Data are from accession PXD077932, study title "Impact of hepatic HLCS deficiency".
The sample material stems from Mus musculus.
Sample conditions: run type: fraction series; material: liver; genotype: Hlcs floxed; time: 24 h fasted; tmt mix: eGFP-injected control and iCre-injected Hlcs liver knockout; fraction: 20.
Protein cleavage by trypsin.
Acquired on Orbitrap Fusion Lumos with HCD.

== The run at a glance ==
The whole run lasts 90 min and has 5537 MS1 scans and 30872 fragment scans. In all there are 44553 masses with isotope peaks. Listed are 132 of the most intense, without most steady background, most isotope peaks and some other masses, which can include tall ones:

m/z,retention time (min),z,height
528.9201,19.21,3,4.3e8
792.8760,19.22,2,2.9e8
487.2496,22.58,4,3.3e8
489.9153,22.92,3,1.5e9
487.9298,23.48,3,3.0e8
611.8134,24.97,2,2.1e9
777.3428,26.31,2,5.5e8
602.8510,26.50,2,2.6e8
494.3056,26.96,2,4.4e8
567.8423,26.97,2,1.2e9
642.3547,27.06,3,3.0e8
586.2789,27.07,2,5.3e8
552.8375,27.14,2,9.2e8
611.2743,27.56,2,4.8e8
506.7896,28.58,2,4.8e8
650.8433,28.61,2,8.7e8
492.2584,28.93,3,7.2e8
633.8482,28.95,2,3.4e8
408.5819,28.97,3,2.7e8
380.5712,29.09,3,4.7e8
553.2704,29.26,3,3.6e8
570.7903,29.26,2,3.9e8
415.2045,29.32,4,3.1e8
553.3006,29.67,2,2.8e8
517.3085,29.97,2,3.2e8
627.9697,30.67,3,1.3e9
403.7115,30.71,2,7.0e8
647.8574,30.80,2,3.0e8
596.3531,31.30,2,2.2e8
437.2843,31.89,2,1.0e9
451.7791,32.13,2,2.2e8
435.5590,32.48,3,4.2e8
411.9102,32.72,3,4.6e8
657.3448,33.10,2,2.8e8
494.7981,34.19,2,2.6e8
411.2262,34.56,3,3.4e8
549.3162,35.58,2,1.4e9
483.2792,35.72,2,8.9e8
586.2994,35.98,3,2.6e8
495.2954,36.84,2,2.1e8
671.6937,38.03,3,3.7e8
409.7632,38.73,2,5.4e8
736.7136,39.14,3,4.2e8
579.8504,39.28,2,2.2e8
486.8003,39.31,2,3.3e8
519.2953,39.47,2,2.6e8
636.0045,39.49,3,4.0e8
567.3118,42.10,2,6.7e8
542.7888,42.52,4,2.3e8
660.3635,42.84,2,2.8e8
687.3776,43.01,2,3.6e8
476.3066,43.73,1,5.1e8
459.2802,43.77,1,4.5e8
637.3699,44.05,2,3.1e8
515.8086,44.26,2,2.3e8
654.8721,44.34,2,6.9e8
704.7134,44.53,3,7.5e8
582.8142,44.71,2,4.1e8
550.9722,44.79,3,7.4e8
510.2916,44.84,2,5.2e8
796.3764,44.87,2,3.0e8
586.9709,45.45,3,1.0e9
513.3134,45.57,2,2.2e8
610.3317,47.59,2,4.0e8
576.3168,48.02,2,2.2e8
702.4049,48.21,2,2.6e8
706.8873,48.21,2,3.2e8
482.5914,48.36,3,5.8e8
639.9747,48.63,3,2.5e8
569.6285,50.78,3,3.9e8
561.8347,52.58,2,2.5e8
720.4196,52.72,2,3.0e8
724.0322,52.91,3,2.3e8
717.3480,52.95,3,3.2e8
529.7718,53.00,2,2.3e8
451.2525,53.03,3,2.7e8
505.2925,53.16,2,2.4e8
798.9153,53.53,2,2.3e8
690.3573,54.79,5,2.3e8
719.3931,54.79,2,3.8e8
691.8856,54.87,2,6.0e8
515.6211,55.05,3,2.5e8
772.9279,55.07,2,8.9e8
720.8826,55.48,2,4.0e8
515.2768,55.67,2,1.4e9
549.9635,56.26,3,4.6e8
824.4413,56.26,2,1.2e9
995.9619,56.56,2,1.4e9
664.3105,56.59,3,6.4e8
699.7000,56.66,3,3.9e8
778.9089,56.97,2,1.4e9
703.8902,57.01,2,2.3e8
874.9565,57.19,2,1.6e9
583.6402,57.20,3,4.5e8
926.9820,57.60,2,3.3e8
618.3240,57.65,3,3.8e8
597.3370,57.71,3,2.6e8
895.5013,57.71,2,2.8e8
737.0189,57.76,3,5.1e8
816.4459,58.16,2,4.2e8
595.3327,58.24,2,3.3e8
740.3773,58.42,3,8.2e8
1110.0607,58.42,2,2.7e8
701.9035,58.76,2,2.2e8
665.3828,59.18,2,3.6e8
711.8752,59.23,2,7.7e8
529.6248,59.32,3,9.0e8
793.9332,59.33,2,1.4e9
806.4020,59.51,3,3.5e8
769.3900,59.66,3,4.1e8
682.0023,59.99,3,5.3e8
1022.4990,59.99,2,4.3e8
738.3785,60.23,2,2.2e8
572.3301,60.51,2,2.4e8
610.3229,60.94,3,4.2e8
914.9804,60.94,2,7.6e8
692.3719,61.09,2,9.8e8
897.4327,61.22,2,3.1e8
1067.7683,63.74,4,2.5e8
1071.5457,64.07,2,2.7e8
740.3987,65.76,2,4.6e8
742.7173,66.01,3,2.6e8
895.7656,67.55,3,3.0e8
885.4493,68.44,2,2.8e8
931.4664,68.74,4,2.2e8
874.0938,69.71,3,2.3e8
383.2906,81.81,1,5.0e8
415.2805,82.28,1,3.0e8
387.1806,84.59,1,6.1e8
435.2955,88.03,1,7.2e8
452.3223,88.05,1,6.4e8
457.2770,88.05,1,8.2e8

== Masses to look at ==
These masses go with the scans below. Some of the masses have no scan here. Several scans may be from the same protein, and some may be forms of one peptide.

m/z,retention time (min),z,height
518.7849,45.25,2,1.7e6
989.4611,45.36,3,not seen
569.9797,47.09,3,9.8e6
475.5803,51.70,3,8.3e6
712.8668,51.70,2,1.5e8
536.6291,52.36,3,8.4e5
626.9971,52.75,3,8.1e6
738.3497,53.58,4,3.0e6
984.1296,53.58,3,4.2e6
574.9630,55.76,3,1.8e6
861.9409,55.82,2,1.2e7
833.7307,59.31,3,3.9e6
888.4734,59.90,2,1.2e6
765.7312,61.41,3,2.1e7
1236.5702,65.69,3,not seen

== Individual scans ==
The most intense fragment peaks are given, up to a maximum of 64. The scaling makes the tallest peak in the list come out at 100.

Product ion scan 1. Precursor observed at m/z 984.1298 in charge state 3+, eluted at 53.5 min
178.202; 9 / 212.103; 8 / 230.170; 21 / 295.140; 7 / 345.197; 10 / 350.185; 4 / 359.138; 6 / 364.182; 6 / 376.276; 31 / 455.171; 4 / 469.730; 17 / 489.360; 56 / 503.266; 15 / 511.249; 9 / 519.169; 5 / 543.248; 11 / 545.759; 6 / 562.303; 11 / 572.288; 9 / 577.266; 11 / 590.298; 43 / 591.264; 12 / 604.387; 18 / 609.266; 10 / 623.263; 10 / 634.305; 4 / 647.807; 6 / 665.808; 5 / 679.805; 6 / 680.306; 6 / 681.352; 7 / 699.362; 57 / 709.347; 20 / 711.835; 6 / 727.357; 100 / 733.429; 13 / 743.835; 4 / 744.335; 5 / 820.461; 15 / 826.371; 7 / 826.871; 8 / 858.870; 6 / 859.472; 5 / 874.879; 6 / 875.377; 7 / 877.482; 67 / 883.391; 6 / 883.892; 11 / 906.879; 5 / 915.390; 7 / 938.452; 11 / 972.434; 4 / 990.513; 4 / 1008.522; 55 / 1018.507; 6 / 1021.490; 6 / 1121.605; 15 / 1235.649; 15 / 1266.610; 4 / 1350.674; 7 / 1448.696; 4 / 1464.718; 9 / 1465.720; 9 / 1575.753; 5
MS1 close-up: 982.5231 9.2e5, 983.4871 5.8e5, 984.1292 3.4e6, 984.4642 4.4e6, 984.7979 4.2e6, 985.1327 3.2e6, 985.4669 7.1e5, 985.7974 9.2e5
Annotation:
y1 +K(tmt): 376.276
y2 +L: 489.360
y3 +D: 604.387
y4 +E: 733.429
y5 +S: 820.461
y6 +G: 877.482
y7 +M: 1008.522
y8 +L: 1121.605
y9 +N: 1235.649
y10 +D: 1350.674
y11 +N: 1464.718
b1 +(tmt)-D: 345.197
b3 +GT: 503.266
b4 +S: 590.298
b5 +H: 727.357
b5^2: 364.182
b7 +PN: 938.452
b7^2: 469.730
b8^2 +M(ox): 543.248
b9^2 +C(cam): 623.263
b10^2 +L: 679.805
b11^2 +Q: 743.835
b14^2 +NDN: 915.390
y6-H2O: 859.472
y7-H2O: 990.513
y12-NH3: 1575.753
b4-H2O: 572.288
b5-H2O: 709.347
b8-CH4SO: 1021.490
b14-NH3^2: 906.879
a4: 562.303
a5: 699.362
PN internal: 212.103
PNM(ox) internal: 359.138
PNM(ox)C(cam) internal: 519.169
intact tag: 230.170
b10^2 isotope: 680.306
b11^2 isotope: 744.335
y11 isotope: 1465.720
Call: (tmt)-DGTSHPNM(ox)C(cam)LQNDNLMGSEDLK(tmt) (confident)
From: Pyrethroid hydrolase Ces2e (Ces2e, Q8BK48)

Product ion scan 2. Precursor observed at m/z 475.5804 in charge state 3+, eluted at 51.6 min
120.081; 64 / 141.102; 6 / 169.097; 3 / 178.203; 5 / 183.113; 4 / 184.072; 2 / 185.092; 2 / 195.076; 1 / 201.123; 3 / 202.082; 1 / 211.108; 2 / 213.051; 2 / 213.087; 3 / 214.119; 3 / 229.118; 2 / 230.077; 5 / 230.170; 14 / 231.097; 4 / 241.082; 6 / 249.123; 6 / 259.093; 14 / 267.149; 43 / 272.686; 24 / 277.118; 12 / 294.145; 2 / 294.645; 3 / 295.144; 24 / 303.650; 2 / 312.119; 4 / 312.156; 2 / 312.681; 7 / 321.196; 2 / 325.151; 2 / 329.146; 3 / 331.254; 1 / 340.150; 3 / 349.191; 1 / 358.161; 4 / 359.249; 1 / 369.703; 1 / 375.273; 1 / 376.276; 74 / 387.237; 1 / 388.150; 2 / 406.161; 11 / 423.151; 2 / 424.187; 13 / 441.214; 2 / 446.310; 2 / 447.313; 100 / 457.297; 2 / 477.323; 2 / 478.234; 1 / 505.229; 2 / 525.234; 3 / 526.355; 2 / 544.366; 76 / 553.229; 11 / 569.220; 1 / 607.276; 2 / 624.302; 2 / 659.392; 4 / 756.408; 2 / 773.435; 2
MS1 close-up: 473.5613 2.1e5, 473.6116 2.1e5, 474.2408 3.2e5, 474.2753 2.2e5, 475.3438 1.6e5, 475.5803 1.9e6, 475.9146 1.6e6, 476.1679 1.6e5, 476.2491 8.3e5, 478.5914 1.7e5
Annotation:
y1 +K(tmt): 376.276
y2 +A: 447.313
y3 +P: 544.366
y3^2: 272.686
y4 +D: 659.392
y5 +N: 773.435
b2 +FF: 295.144
b3 +E: 424.187
b4 +E: 553.229
y1-NH3: 359.249
y3-H2O: 526.355
y4-H2O^2: 321.196
y5-NH3: 756.408
a2: 267.149
a4: 525.234
PA-CO internal: 141.102
PA internal: 169.097
DP-CO internal: 185.092
EV-CO internal: 201.123
ND-CO internal: 202.082
EV-H2O internal: 211.108
DP internal: 213.087
VN internal: 214.119
EV internal: 229.118
ND internal: 230.077
EE-CO internal: 231.097
EE-H2O internal: 241.082
FE-CO internal: 249.123
EE internal: 259.093
FE internal: 277.118
VND internal: 329.146
EEV-H2O internal: 340.150
EEV internal: 358.161
FEE-H2O internal: 388.150
FEE internal: 406.161
FEEV internal: 505.229
imm. F: 120.081
intact tag: 230.170
Call: FFEEVNDPAK(tmt) (confident)
From: Very long-chain specific acyl-CoA dehydrogenase, mitochondrial (Acadvl, P50544)

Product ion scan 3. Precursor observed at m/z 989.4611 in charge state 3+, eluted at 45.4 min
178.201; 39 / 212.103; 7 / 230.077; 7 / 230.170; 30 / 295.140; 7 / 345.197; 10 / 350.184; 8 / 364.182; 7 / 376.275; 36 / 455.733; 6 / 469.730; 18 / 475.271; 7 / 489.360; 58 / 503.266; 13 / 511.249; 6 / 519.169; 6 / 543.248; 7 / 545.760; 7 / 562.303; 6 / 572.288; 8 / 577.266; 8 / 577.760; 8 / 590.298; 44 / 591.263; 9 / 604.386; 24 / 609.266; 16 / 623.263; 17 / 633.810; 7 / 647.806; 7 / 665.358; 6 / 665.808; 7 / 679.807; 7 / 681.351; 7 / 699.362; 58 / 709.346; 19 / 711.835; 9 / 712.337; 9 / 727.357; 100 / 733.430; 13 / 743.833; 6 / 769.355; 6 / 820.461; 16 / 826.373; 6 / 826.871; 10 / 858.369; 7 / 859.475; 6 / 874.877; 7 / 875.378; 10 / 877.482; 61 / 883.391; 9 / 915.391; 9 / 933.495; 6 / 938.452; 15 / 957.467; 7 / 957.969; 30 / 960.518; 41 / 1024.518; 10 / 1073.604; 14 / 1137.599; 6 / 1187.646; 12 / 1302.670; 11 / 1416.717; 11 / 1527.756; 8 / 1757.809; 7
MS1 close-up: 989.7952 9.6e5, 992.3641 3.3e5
Relative to scan 1, this peptide measures about 15.99 Da heavier. Recurring here: that scan's b11^2, b14^2, y1, y2, y3, y4, y5 and y6. Moved by the same mass: scan 1's y7 to 1024.518, y8 to 1137.599.
Annotation:
y1 +K(tmt): 376.275
y2 +L: 489.360
y3 +D: 604.386
y4 +E: 733.430
y5 +S: 820.461
y6 +G: 877.482
y7 +M(ox): 1024.518
y8 +L: 1137.599
b1 +(tmt)-D: 345.197
b3 +GT: 503.266
b4 +S: 590.298
b5 +H: 727.357
b5^2: 364.182
b7 +PN: 938.452
b7^2: 469.730
b8^2 +M(ox): 543.248
b9^2 +C(cam): 623.263
b10^2 +L: 679.807
b11^2 +Q: 743.833
b13^2 +ND: 858.369
b14^2 +N: 915.391
y6-H2O: 859.475
y7-CH4SO: 960.518
y8-CH4SO: 1073.604
y9-CH4SO: 1187.646
y10-CH4SO: 1302.670
y11-CH4SO: 1416.717
b4-H2O: 572.288
b5-H2O: 709.346
a3: 475.271
a4: 562.303
a5: 699.362
PN internal: 212.103
ND internal: 230.077
PNM(ox)C(cam) internal: 519.169
intact tag: 230.170
Call: (tmt)-DGTSHPNM(ox)C(cam)LQNDNLM(ox)GSEDLK(tmt) (confident)
From: Pyrethroid hydrolase Ces2e (Ces2e, Q8BK48)

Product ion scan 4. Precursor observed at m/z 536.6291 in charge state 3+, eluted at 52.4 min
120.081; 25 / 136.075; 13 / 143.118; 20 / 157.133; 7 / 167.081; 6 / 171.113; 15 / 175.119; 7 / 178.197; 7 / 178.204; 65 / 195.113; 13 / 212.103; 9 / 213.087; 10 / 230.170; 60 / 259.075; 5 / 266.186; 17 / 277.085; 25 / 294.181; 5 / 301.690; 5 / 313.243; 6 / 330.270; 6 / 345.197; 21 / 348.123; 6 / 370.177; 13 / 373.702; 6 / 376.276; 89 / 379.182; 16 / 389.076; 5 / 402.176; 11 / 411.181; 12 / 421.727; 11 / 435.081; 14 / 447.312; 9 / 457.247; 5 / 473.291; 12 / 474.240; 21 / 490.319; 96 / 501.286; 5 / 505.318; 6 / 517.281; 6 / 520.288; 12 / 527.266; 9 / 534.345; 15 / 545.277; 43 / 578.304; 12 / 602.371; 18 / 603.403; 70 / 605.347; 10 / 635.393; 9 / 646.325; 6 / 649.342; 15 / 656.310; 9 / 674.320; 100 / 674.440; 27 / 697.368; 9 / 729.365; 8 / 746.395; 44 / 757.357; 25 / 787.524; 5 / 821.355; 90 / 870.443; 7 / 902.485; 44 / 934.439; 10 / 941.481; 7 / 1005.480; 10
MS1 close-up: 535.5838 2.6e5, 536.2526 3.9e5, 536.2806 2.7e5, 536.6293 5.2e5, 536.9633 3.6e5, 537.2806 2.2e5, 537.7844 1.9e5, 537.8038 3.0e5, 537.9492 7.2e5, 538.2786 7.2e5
Annotation:
y1 +K(tmt): 376.276
y2 +N: 490.319
y3 +I: 603.403
y4 +A: 674.440
y5 +L: 787.524
b1 +(tmt)-N(deam): 345.197
b2 +E: 474.240
b3 +A: 545.277
b4 +E: 674.320
b5 +M(ox): 821.355
b6 +L: 934.439
b7 +A: 1005.480
y2-NH3: 473.291
b3-H2O: 527.266
b4-H2O: 656.310
b5-CH4SO: 757.357
b6-CH4SO: 870.443
b7-CH4SO: 941.481
a3: 517.281
a4: 646.325
EM(ox)-H2O internal: 259.075
EM(ox) internal: 277.085
AEM(ox) internal: 348.123
intact tag: 230.170
Call: (tmt)-N(deam)EAEM(ox)LAINK(tmt) (confident)
From: Pyrethroid hydrolase Ces2e (Ces2e, Q8BK48)

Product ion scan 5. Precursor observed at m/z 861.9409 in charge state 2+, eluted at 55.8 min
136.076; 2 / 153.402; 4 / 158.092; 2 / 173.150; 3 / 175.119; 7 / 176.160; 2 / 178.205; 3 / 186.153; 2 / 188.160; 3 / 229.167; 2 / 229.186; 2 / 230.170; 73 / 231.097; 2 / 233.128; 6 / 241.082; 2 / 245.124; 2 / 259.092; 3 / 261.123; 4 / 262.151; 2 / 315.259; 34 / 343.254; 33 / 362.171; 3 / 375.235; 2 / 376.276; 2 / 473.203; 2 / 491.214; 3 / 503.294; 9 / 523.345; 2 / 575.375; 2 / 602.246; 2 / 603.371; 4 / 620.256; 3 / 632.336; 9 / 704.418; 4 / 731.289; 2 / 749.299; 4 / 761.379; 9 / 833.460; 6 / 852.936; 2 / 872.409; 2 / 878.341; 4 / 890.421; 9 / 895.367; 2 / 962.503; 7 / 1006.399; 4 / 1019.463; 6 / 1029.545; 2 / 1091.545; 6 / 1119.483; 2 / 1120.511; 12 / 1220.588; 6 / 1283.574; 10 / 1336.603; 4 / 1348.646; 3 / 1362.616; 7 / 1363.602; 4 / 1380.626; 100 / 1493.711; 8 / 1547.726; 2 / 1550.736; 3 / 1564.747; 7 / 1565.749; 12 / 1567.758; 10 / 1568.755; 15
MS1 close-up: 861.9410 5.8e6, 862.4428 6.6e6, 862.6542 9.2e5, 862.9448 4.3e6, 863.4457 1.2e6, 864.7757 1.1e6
Annotation:
y1 +R: 175.119
y2 +S: 262.151
y3 +L: 375.235
y4 +Q: 503.294
y5 +E: 632.336
y6 +E: 761.379
y7 +E: 890.421
y8 +E: 1019.463
y9 +T: 1120.511
y10 +Y: 1283.574
y11 +P: 1380.626
b1 +(tmt)-L: 343.254
b3 +PY: 603.371
b4 +T: 704.418
b5 +E: 833.460
b6 +E: 962.503
b7 +E: 1091.545
b8 +E: 1220.588
b9 +Q: 1348.646
y1-NH3: 158.092
y2-NH3: 245.124
y7-H2O: 872.409
y11-H2O: 1362.616
y11-NH3: 1363.602
a1: 315.259
a3: 575.375
parent-H2O^2: 852.936
TE internal: 231.097
PY-CO internal: 233.128
EE-H2O internal: 241.082
EE internal: 259.092
PY internal: 261.123
PYT internal: 362.171
PYTE internal: 491.214
PYTEE internal: 620.256
PYTEEE internal: 749.299
imm. Y: 136.076
intact tag: 230.170
Call: (tmt)-LPYTEEEEQLSR (confident)
From: Pyrethroid hydrolase Ces2e (Ces2e, Q8BK48)

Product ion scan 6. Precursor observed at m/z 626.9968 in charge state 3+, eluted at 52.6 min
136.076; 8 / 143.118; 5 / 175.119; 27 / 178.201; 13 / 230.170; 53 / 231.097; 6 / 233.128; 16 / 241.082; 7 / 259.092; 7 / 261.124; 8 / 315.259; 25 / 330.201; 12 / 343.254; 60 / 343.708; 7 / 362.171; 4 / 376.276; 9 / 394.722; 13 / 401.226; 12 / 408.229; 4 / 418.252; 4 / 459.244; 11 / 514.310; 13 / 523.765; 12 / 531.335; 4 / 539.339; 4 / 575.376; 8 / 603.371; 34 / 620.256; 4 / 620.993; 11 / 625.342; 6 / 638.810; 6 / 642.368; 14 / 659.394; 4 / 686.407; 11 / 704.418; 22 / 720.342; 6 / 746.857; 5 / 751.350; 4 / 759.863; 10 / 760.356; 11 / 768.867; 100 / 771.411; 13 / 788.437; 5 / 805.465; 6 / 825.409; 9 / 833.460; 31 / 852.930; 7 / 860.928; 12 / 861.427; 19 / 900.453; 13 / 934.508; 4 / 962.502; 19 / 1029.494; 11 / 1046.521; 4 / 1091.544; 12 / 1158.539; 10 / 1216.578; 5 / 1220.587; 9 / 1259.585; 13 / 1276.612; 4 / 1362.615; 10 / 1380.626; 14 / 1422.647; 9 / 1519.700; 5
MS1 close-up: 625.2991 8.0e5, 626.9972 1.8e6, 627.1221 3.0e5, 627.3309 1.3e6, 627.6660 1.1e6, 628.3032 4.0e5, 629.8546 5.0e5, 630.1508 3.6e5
Relative to scan 5, this peptide measures about 156.10 Da heavier. Shared peaks include scan 5's b1, b3, b4, b5, b6, b7, b8 and y1. Shifted by that mass: that scan's y2 to 418.252 (y3 here), y3 to 531.335 (y4 here), y4 to 659.394 (y5 here), y5 to 788.437 (y6 here), y7 to 1046.521 (y8 here).
Annotation:
y1 +R: 175.119
y3 +SR: 418.252
y4 +L: 531.335
y5 +Q: 659.394
y5^2: 330.201
y6 +E: 788.437
y6^2: 394.722
y7^2 +E: 459.244
y8 +E: 1046.521
y8^2: 523.765
y10 +TE: 1276.612
y10^2: 638.810
y11^2 +Y: 720.342
y12^2 +P: 768.867
b1 +(tmt)-L: 343.254
b3 +PY: 603.371
b4 +T: 704.418
b5 +E: 833.460
b6 +E: 962.502
b7 +E: 1091.544
b8 +E: 1220.587
b12^2: 852.930
y3-NH3: 401.226
y4-NH3: 514.310
y5-NH3: 642.368
y6-NH3: 771.411
y7-NH3: 900.453
y8-NH3: 1029.494
y9-NH3: 1158.539
y10-NH3: 1259.585
y11-NH3: 1422.647
y12-NH3: 1519.700
y12-H2O^2: 759.863
y12-NH3^2: 760.356
b4-H2O: 686.407
a1: 315.259
a3: 575.376
a5: 805.465
a6: 934.508
parent-H2O^3: 620.993
TE internal: 231.097
PY-CO internal: 233.128
EE-H2O internal: 241.082
EE internal: 259.092
PY internal: 261.124
PYT internal: 362.171
PYTEE internal: 620.256
imm. Y: 136.076
intact tag: 230.170
Call: (tmt)-LPYTEEEEQLSRR (confident)
From: Pyrethroid hydrolase Ces2e (Ces2e, Q8BK48)

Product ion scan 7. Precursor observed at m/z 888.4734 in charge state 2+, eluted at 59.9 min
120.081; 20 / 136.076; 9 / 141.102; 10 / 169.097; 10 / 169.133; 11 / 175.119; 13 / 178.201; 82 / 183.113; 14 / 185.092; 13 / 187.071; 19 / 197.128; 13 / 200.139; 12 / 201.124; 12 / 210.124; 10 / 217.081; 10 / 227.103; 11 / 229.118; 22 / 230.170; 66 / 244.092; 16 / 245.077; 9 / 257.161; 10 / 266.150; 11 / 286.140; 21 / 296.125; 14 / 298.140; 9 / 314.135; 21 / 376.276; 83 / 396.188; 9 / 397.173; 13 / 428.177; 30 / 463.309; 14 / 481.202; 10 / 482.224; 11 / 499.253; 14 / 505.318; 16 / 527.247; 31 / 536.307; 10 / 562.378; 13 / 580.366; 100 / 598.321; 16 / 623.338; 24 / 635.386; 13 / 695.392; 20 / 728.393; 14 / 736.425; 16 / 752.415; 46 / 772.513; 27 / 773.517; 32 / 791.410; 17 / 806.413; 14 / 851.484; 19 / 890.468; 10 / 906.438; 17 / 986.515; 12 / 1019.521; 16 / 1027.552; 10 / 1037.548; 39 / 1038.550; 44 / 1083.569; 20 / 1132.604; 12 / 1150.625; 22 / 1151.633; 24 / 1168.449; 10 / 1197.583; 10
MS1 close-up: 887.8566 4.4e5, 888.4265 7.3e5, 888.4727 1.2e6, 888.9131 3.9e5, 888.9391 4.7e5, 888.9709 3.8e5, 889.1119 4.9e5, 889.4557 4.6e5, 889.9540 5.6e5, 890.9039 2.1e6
Annotation:
y1 +K(tmt): 376.276
y3 +GF: 580.366
y4 +D: 695.392
y5 +G: 752.415
y6 +V: 851.484
y8 +GE: 1037.548
y9 +L: 1150.625
b2 +VP: 197.128
b5 +SEN: 527.247
b3-H2O: 266.150
a2: 169.133
a5: 499.253
GEV internal: 286.140
PSE-H2O internal: 296.125
PSE internal: 314.135
PSEN internal: 428.177
imm. F: 120.081
intact tag: 230.170
y8 isotope: 1038.550
y9 isotope: 1151.633
Call: VPSENVLGEVGDGFK(tmt) (confident)
From: Very long-chain specific acyl-CoA dehydrogenase, mitochondrial (Acadvl, P50544)

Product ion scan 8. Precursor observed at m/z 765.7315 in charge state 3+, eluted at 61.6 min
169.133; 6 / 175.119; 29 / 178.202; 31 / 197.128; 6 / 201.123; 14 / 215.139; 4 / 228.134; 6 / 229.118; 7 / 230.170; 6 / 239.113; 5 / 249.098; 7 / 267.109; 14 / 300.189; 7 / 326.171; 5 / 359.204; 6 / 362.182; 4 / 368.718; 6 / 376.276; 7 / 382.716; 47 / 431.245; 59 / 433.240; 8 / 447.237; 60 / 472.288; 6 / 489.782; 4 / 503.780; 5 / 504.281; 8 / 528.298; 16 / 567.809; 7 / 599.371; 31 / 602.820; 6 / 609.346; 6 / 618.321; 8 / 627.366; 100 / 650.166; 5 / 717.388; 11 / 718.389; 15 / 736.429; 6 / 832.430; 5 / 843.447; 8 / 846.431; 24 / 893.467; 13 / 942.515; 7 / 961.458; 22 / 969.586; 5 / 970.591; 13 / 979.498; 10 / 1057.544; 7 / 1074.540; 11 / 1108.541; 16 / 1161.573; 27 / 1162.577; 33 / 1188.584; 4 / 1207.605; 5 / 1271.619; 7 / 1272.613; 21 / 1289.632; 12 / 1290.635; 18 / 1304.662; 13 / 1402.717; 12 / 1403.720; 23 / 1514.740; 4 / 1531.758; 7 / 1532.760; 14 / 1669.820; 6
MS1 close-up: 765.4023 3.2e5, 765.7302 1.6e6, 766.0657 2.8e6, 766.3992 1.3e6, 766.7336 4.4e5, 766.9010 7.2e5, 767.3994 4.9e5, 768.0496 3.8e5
Annotation:
y1 +R: 175.119
y5: 618.321
y6 +V: 717.388
y7 +E: 846.431
y8 +D: 961.458
y9 +L: 1074.540
y10 +S: 1161.573
y11 +Q: 1289.632
y12 +I: 1402.717
y13 +E: 1531.758
b2 +(tmt)-SN: 431.245
b3 +P: 528.298
b4 +V: 627.366
b5^2 +H: 382.716
b6 +E: 893.467
b6^2: 447.237
b7^2 +I: 503.780
b8^2 +Q: 567.809
y11-H2O: 1271.619
y11-NH3: 1272.613
y13-NH3: 1514.740
a4: 599.371
PV-CO internal: 169.133
PV internal: 197.128
SL internal: 201.123
NL internal: 228.134
LD internal: 229.118
HE-CO internal: 239.113
HE-H2O internal: 249.098
HE internal: 267.109
intact tag: 230.170
y10 isotope: 1162.577
y11 isotope: 1290.635
Call: (tmt)-SNPVHEIQSLDEVTNLDR (confident)
From: Endoplasmic reticulum resident protein 44 (Erp44, Q9D1Q6)

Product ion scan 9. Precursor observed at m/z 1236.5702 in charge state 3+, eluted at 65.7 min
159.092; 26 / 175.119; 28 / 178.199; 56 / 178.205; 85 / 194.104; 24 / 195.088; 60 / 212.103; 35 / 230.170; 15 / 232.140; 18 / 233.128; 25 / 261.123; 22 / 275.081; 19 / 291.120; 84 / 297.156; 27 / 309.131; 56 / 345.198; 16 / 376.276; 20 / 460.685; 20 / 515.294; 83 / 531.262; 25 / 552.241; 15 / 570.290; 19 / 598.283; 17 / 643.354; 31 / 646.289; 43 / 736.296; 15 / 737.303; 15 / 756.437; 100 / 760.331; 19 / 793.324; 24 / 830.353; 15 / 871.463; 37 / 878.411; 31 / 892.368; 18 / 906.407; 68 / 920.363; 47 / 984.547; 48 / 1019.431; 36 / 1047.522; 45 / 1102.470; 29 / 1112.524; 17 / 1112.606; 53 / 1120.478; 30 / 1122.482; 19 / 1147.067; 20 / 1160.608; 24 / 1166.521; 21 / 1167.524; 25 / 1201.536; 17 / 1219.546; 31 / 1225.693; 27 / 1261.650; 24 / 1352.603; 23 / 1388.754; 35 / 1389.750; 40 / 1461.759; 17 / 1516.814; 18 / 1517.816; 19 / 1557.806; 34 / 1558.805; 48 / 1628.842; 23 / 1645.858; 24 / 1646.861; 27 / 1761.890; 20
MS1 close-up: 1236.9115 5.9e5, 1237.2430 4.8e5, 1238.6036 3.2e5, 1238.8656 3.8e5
Annotation:
y1 +R: 175.119
y2 +G: 232.140
y5 +PSV: 515.294
y6 +Q: 643.354
y7 +I: 756.437
y8 +D: 871.463
y9 +L: 984.547
y10 +Q: 1112.606
y11 +L: 1225.693
y12 +Y: 1388.754
y13 +Q: 1516.814
y14 +E: 1645.858
b2 +HG: 195.088
b3 +N: 309.131
b7: 736.296
b8 +G: 793.324
b9 +L: 906.407
b11 +PY: 1166.521
b12 +W: 1352.603
y14-NH3: 1628.842
b3-H2O: 291.120
a9: 878.411
NP internal: 212.103
PY-CO internal: 233.128
PY internal: 261.123
PNSEGL internal: 598.283
imm. W: 159.092
b11 isotope: 1167.524
y12 isotope: 1389.750
y13 isotope: 1517.816
y14 isotope: 1646.861
Call: HGNPNSEGLPYWPVM(ox)DHDEQYLQLDIQPSVGR (leaning)
From: Pyrethroid hydrolase Ces2e (Ces2e, Q8BK48), if the peptide is right

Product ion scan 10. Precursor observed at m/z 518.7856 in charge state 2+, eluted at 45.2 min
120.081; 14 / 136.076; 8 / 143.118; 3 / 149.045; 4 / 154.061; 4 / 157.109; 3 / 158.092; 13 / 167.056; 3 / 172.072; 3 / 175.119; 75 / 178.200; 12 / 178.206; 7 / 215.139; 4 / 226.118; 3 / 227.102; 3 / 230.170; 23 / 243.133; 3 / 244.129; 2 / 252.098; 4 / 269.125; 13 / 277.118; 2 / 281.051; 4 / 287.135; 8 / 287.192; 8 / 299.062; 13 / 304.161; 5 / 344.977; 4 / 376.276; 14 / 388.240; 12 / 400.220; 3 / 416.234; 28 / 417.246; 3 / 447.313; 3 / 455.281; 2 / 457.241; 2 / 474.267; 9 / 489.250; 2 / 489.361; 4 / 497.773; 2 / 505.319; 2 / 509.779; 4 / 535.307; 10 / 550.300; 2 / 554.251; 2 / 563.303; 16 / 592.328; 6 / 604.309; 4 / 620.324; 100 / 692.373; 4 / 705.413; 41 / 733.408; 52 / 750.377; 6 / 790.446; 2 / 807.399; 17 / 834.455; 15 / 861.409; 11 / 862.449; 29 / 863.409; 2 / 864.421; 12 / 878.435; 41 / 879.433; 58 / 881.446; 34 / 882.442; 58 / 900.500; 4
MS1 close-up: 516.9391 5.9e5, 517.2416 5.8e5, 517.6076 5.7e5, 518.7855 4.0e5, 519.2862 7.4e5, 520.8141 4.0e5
Annotation:
y1 +R: 175.119
y2 +E: 304.161
y3 +L: 417.246
y4 +G: 474.267
y6 +EF: 750.377
b1 +(tmt)-G: 287.192
b2 +E: 416.234
b3 +F: 563.303
b4 +G: 620.324
b5 +L: 733.408
b6 +E: 862.449
y1-H2O: 157.109
y1-NH3: 158.092
y2-NH3: 287.135
y3-NH3: 400.220
y4-NH3: 457.241
y5-NH3: 604.309
a2: 388.240
a3: 535.307
a4: 592.328
a5: 705.413
a6: 834.455
parent-H2O^2: 509.779
LE-CO internal: 215.139
LE internal: 243.133
EF internal: 277.118
imm. F: 120.081
intact tag: 230.170
Call: (tmt)-GEFGLER (confident)
From: Thymidylate kinase (Dtymk, P97930)

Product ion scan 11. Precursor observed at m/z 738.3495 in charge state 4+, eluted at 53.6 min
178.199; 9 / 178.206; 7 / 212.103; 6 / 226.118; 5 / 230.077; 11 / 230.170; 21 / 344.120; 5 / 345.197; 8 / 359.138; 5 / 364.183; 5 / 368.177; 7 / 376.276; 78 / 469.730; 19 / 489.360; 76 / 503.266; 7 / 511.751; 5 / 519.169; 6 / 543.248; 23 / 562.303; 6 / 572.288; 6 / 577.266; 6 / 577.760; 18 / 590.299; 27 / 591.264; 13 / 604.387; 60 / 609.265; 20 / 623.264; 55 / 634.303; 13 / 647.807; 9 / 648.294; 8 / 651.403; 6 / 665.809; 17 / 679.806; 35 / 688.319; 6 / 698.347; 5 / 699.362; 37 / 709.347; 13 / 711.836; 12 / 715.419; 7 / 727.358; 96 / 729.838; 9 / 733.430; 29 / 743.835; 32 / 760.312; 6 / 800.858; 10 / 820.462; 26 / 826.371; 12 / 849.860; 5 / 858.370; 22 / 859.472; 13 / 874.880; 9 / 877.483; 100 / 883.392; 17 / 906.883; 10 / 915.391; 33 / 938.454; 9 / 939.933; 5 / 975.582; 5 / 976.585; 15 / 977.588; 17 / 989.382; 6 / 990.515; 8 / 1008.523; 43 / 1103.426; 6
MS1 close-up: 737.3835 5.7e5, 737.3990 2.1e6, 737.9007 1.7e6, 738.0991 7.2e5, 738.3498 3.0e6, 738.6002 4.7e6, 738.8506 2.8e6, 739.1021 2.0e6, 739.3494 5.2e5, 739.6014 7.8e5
Same neutral mass as scan 1, at another charge and at about the same time. Shared peaks include scan 1's b14^2, y1, y2, y3, y4, y5, y6 and y7.
Annotation:
y1 +K(tmt): 376.276
y2 +L: 489.360
y3 +D: 604.387
y4 +E: 733.430
y5 +S: 820.462
y6 +G: 877.483
y7 +M: 1008.523
b1 +(tmt)-D: 345.197
b3 +GT: 503.266
b4 +S: 590.299
b5 +H: 727.358
b5^2: 364.183
b7 +PN: 938.454
b7^2: 469.730
b8^2 +M(ox): 543.248
b9^2 +C(cam): 623.264
b10^2 +L: 679.806
b11^2 +Q: 743.835
b12^2 +N: 800.858
b13^2 +D: 858.370
b14^2 +N: 915.391
y4-H2O: 715.419
y6-H2O: 859.472
y7-H2O: 990.515
b4-H2O: 572.288
b5-H2O: 709.347
b13-NH3^2: 849.860
b14-NH3^2: 906.883
a4: 562.303
a5: 699.362
PN internal: 212.103
ND internal: 230.077
NDN internal: 344.120
PNM(ox) internal: 359.138
PNM(ox)C(cam) internal: 519.169
PNM(ox)C(cam)LQ internal: 760.312
intact tag: 230.170
Call: (tmt)-DGTSHPNM(ox)C(cam)LQNDNLMGSEDLK(tmt) (confident)
From: Pyrethroid hydrolase Ces2e (Ces2e, Q8BK48)

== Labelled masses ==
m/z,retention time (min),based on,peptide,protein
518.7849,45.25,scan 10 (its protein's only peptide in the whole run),(tmt)-GEFGLER,Dtymk (rests on one peptide)
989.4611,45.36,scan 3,(tmt)-DGTSHPNM(ox)C(cam)LQNDNLM(ox)GSEDLK(tmt),Ces2e
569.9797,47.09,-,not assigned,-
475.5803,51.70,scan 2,FFEEVNDPAK(tmt),Acadvl
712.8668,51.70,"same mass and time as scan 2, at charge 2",FFEEVNDPAK(tmt),Acadvl
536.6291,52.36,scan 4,(tmt)-N(deam)EAEM(ox)LAINK(tmt),Ces2e
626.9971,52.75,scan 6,(tmt)-LPYTEEEEQLSRR,Ces2e
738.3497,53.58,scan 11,(tmt)-DGTSHPNM(ox)C(cam)LQNDNLMGSEDLK(tmt),Ces2e
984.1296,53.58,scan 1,(tmt)-DGTSHPNM(ox)C(cam)LQNDNLMGSEDLK(tmt),Ces2e
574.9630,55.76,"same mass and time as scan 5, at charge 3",(tmt)-LPYTEEEEQLSR,Ces2e
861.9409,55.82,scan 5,(tmt)-LPYTEEEEQLSR,Ces2e
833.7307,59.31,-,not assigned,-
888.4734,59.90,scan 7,VPSENVLGEVGDGFK(tmt),Acadvl
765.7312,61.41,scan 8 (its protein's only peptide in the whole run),(tmt)-SNPVHEIQSLDEVTNLDR,Erp44 (rests on one peptide)
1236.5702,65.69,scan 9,HGNPNSEGLPYWPVM(ox)DHDEQYLQLDIQPSVGR (uncertain),"Ces2e, if the peptide is right"

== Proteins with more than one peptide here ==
- Scans 1, 3, 4, 5, 6 and 11: 4 peptides of Pyrethroid hydrolase Ces2e (Ces2e, Q8BK48). These scans cover residues 87-108, 296-305 and 474-486 of its 559 residues. Scan 9 may belong here too.
- Scans 2 and 7: 2 peptides of Very long-chain specific acyl-CoA dehydrogenase, mitochondrial (Acadvl, P50544). These scans cover residues 113-122 and 318-332 of its 656 residues.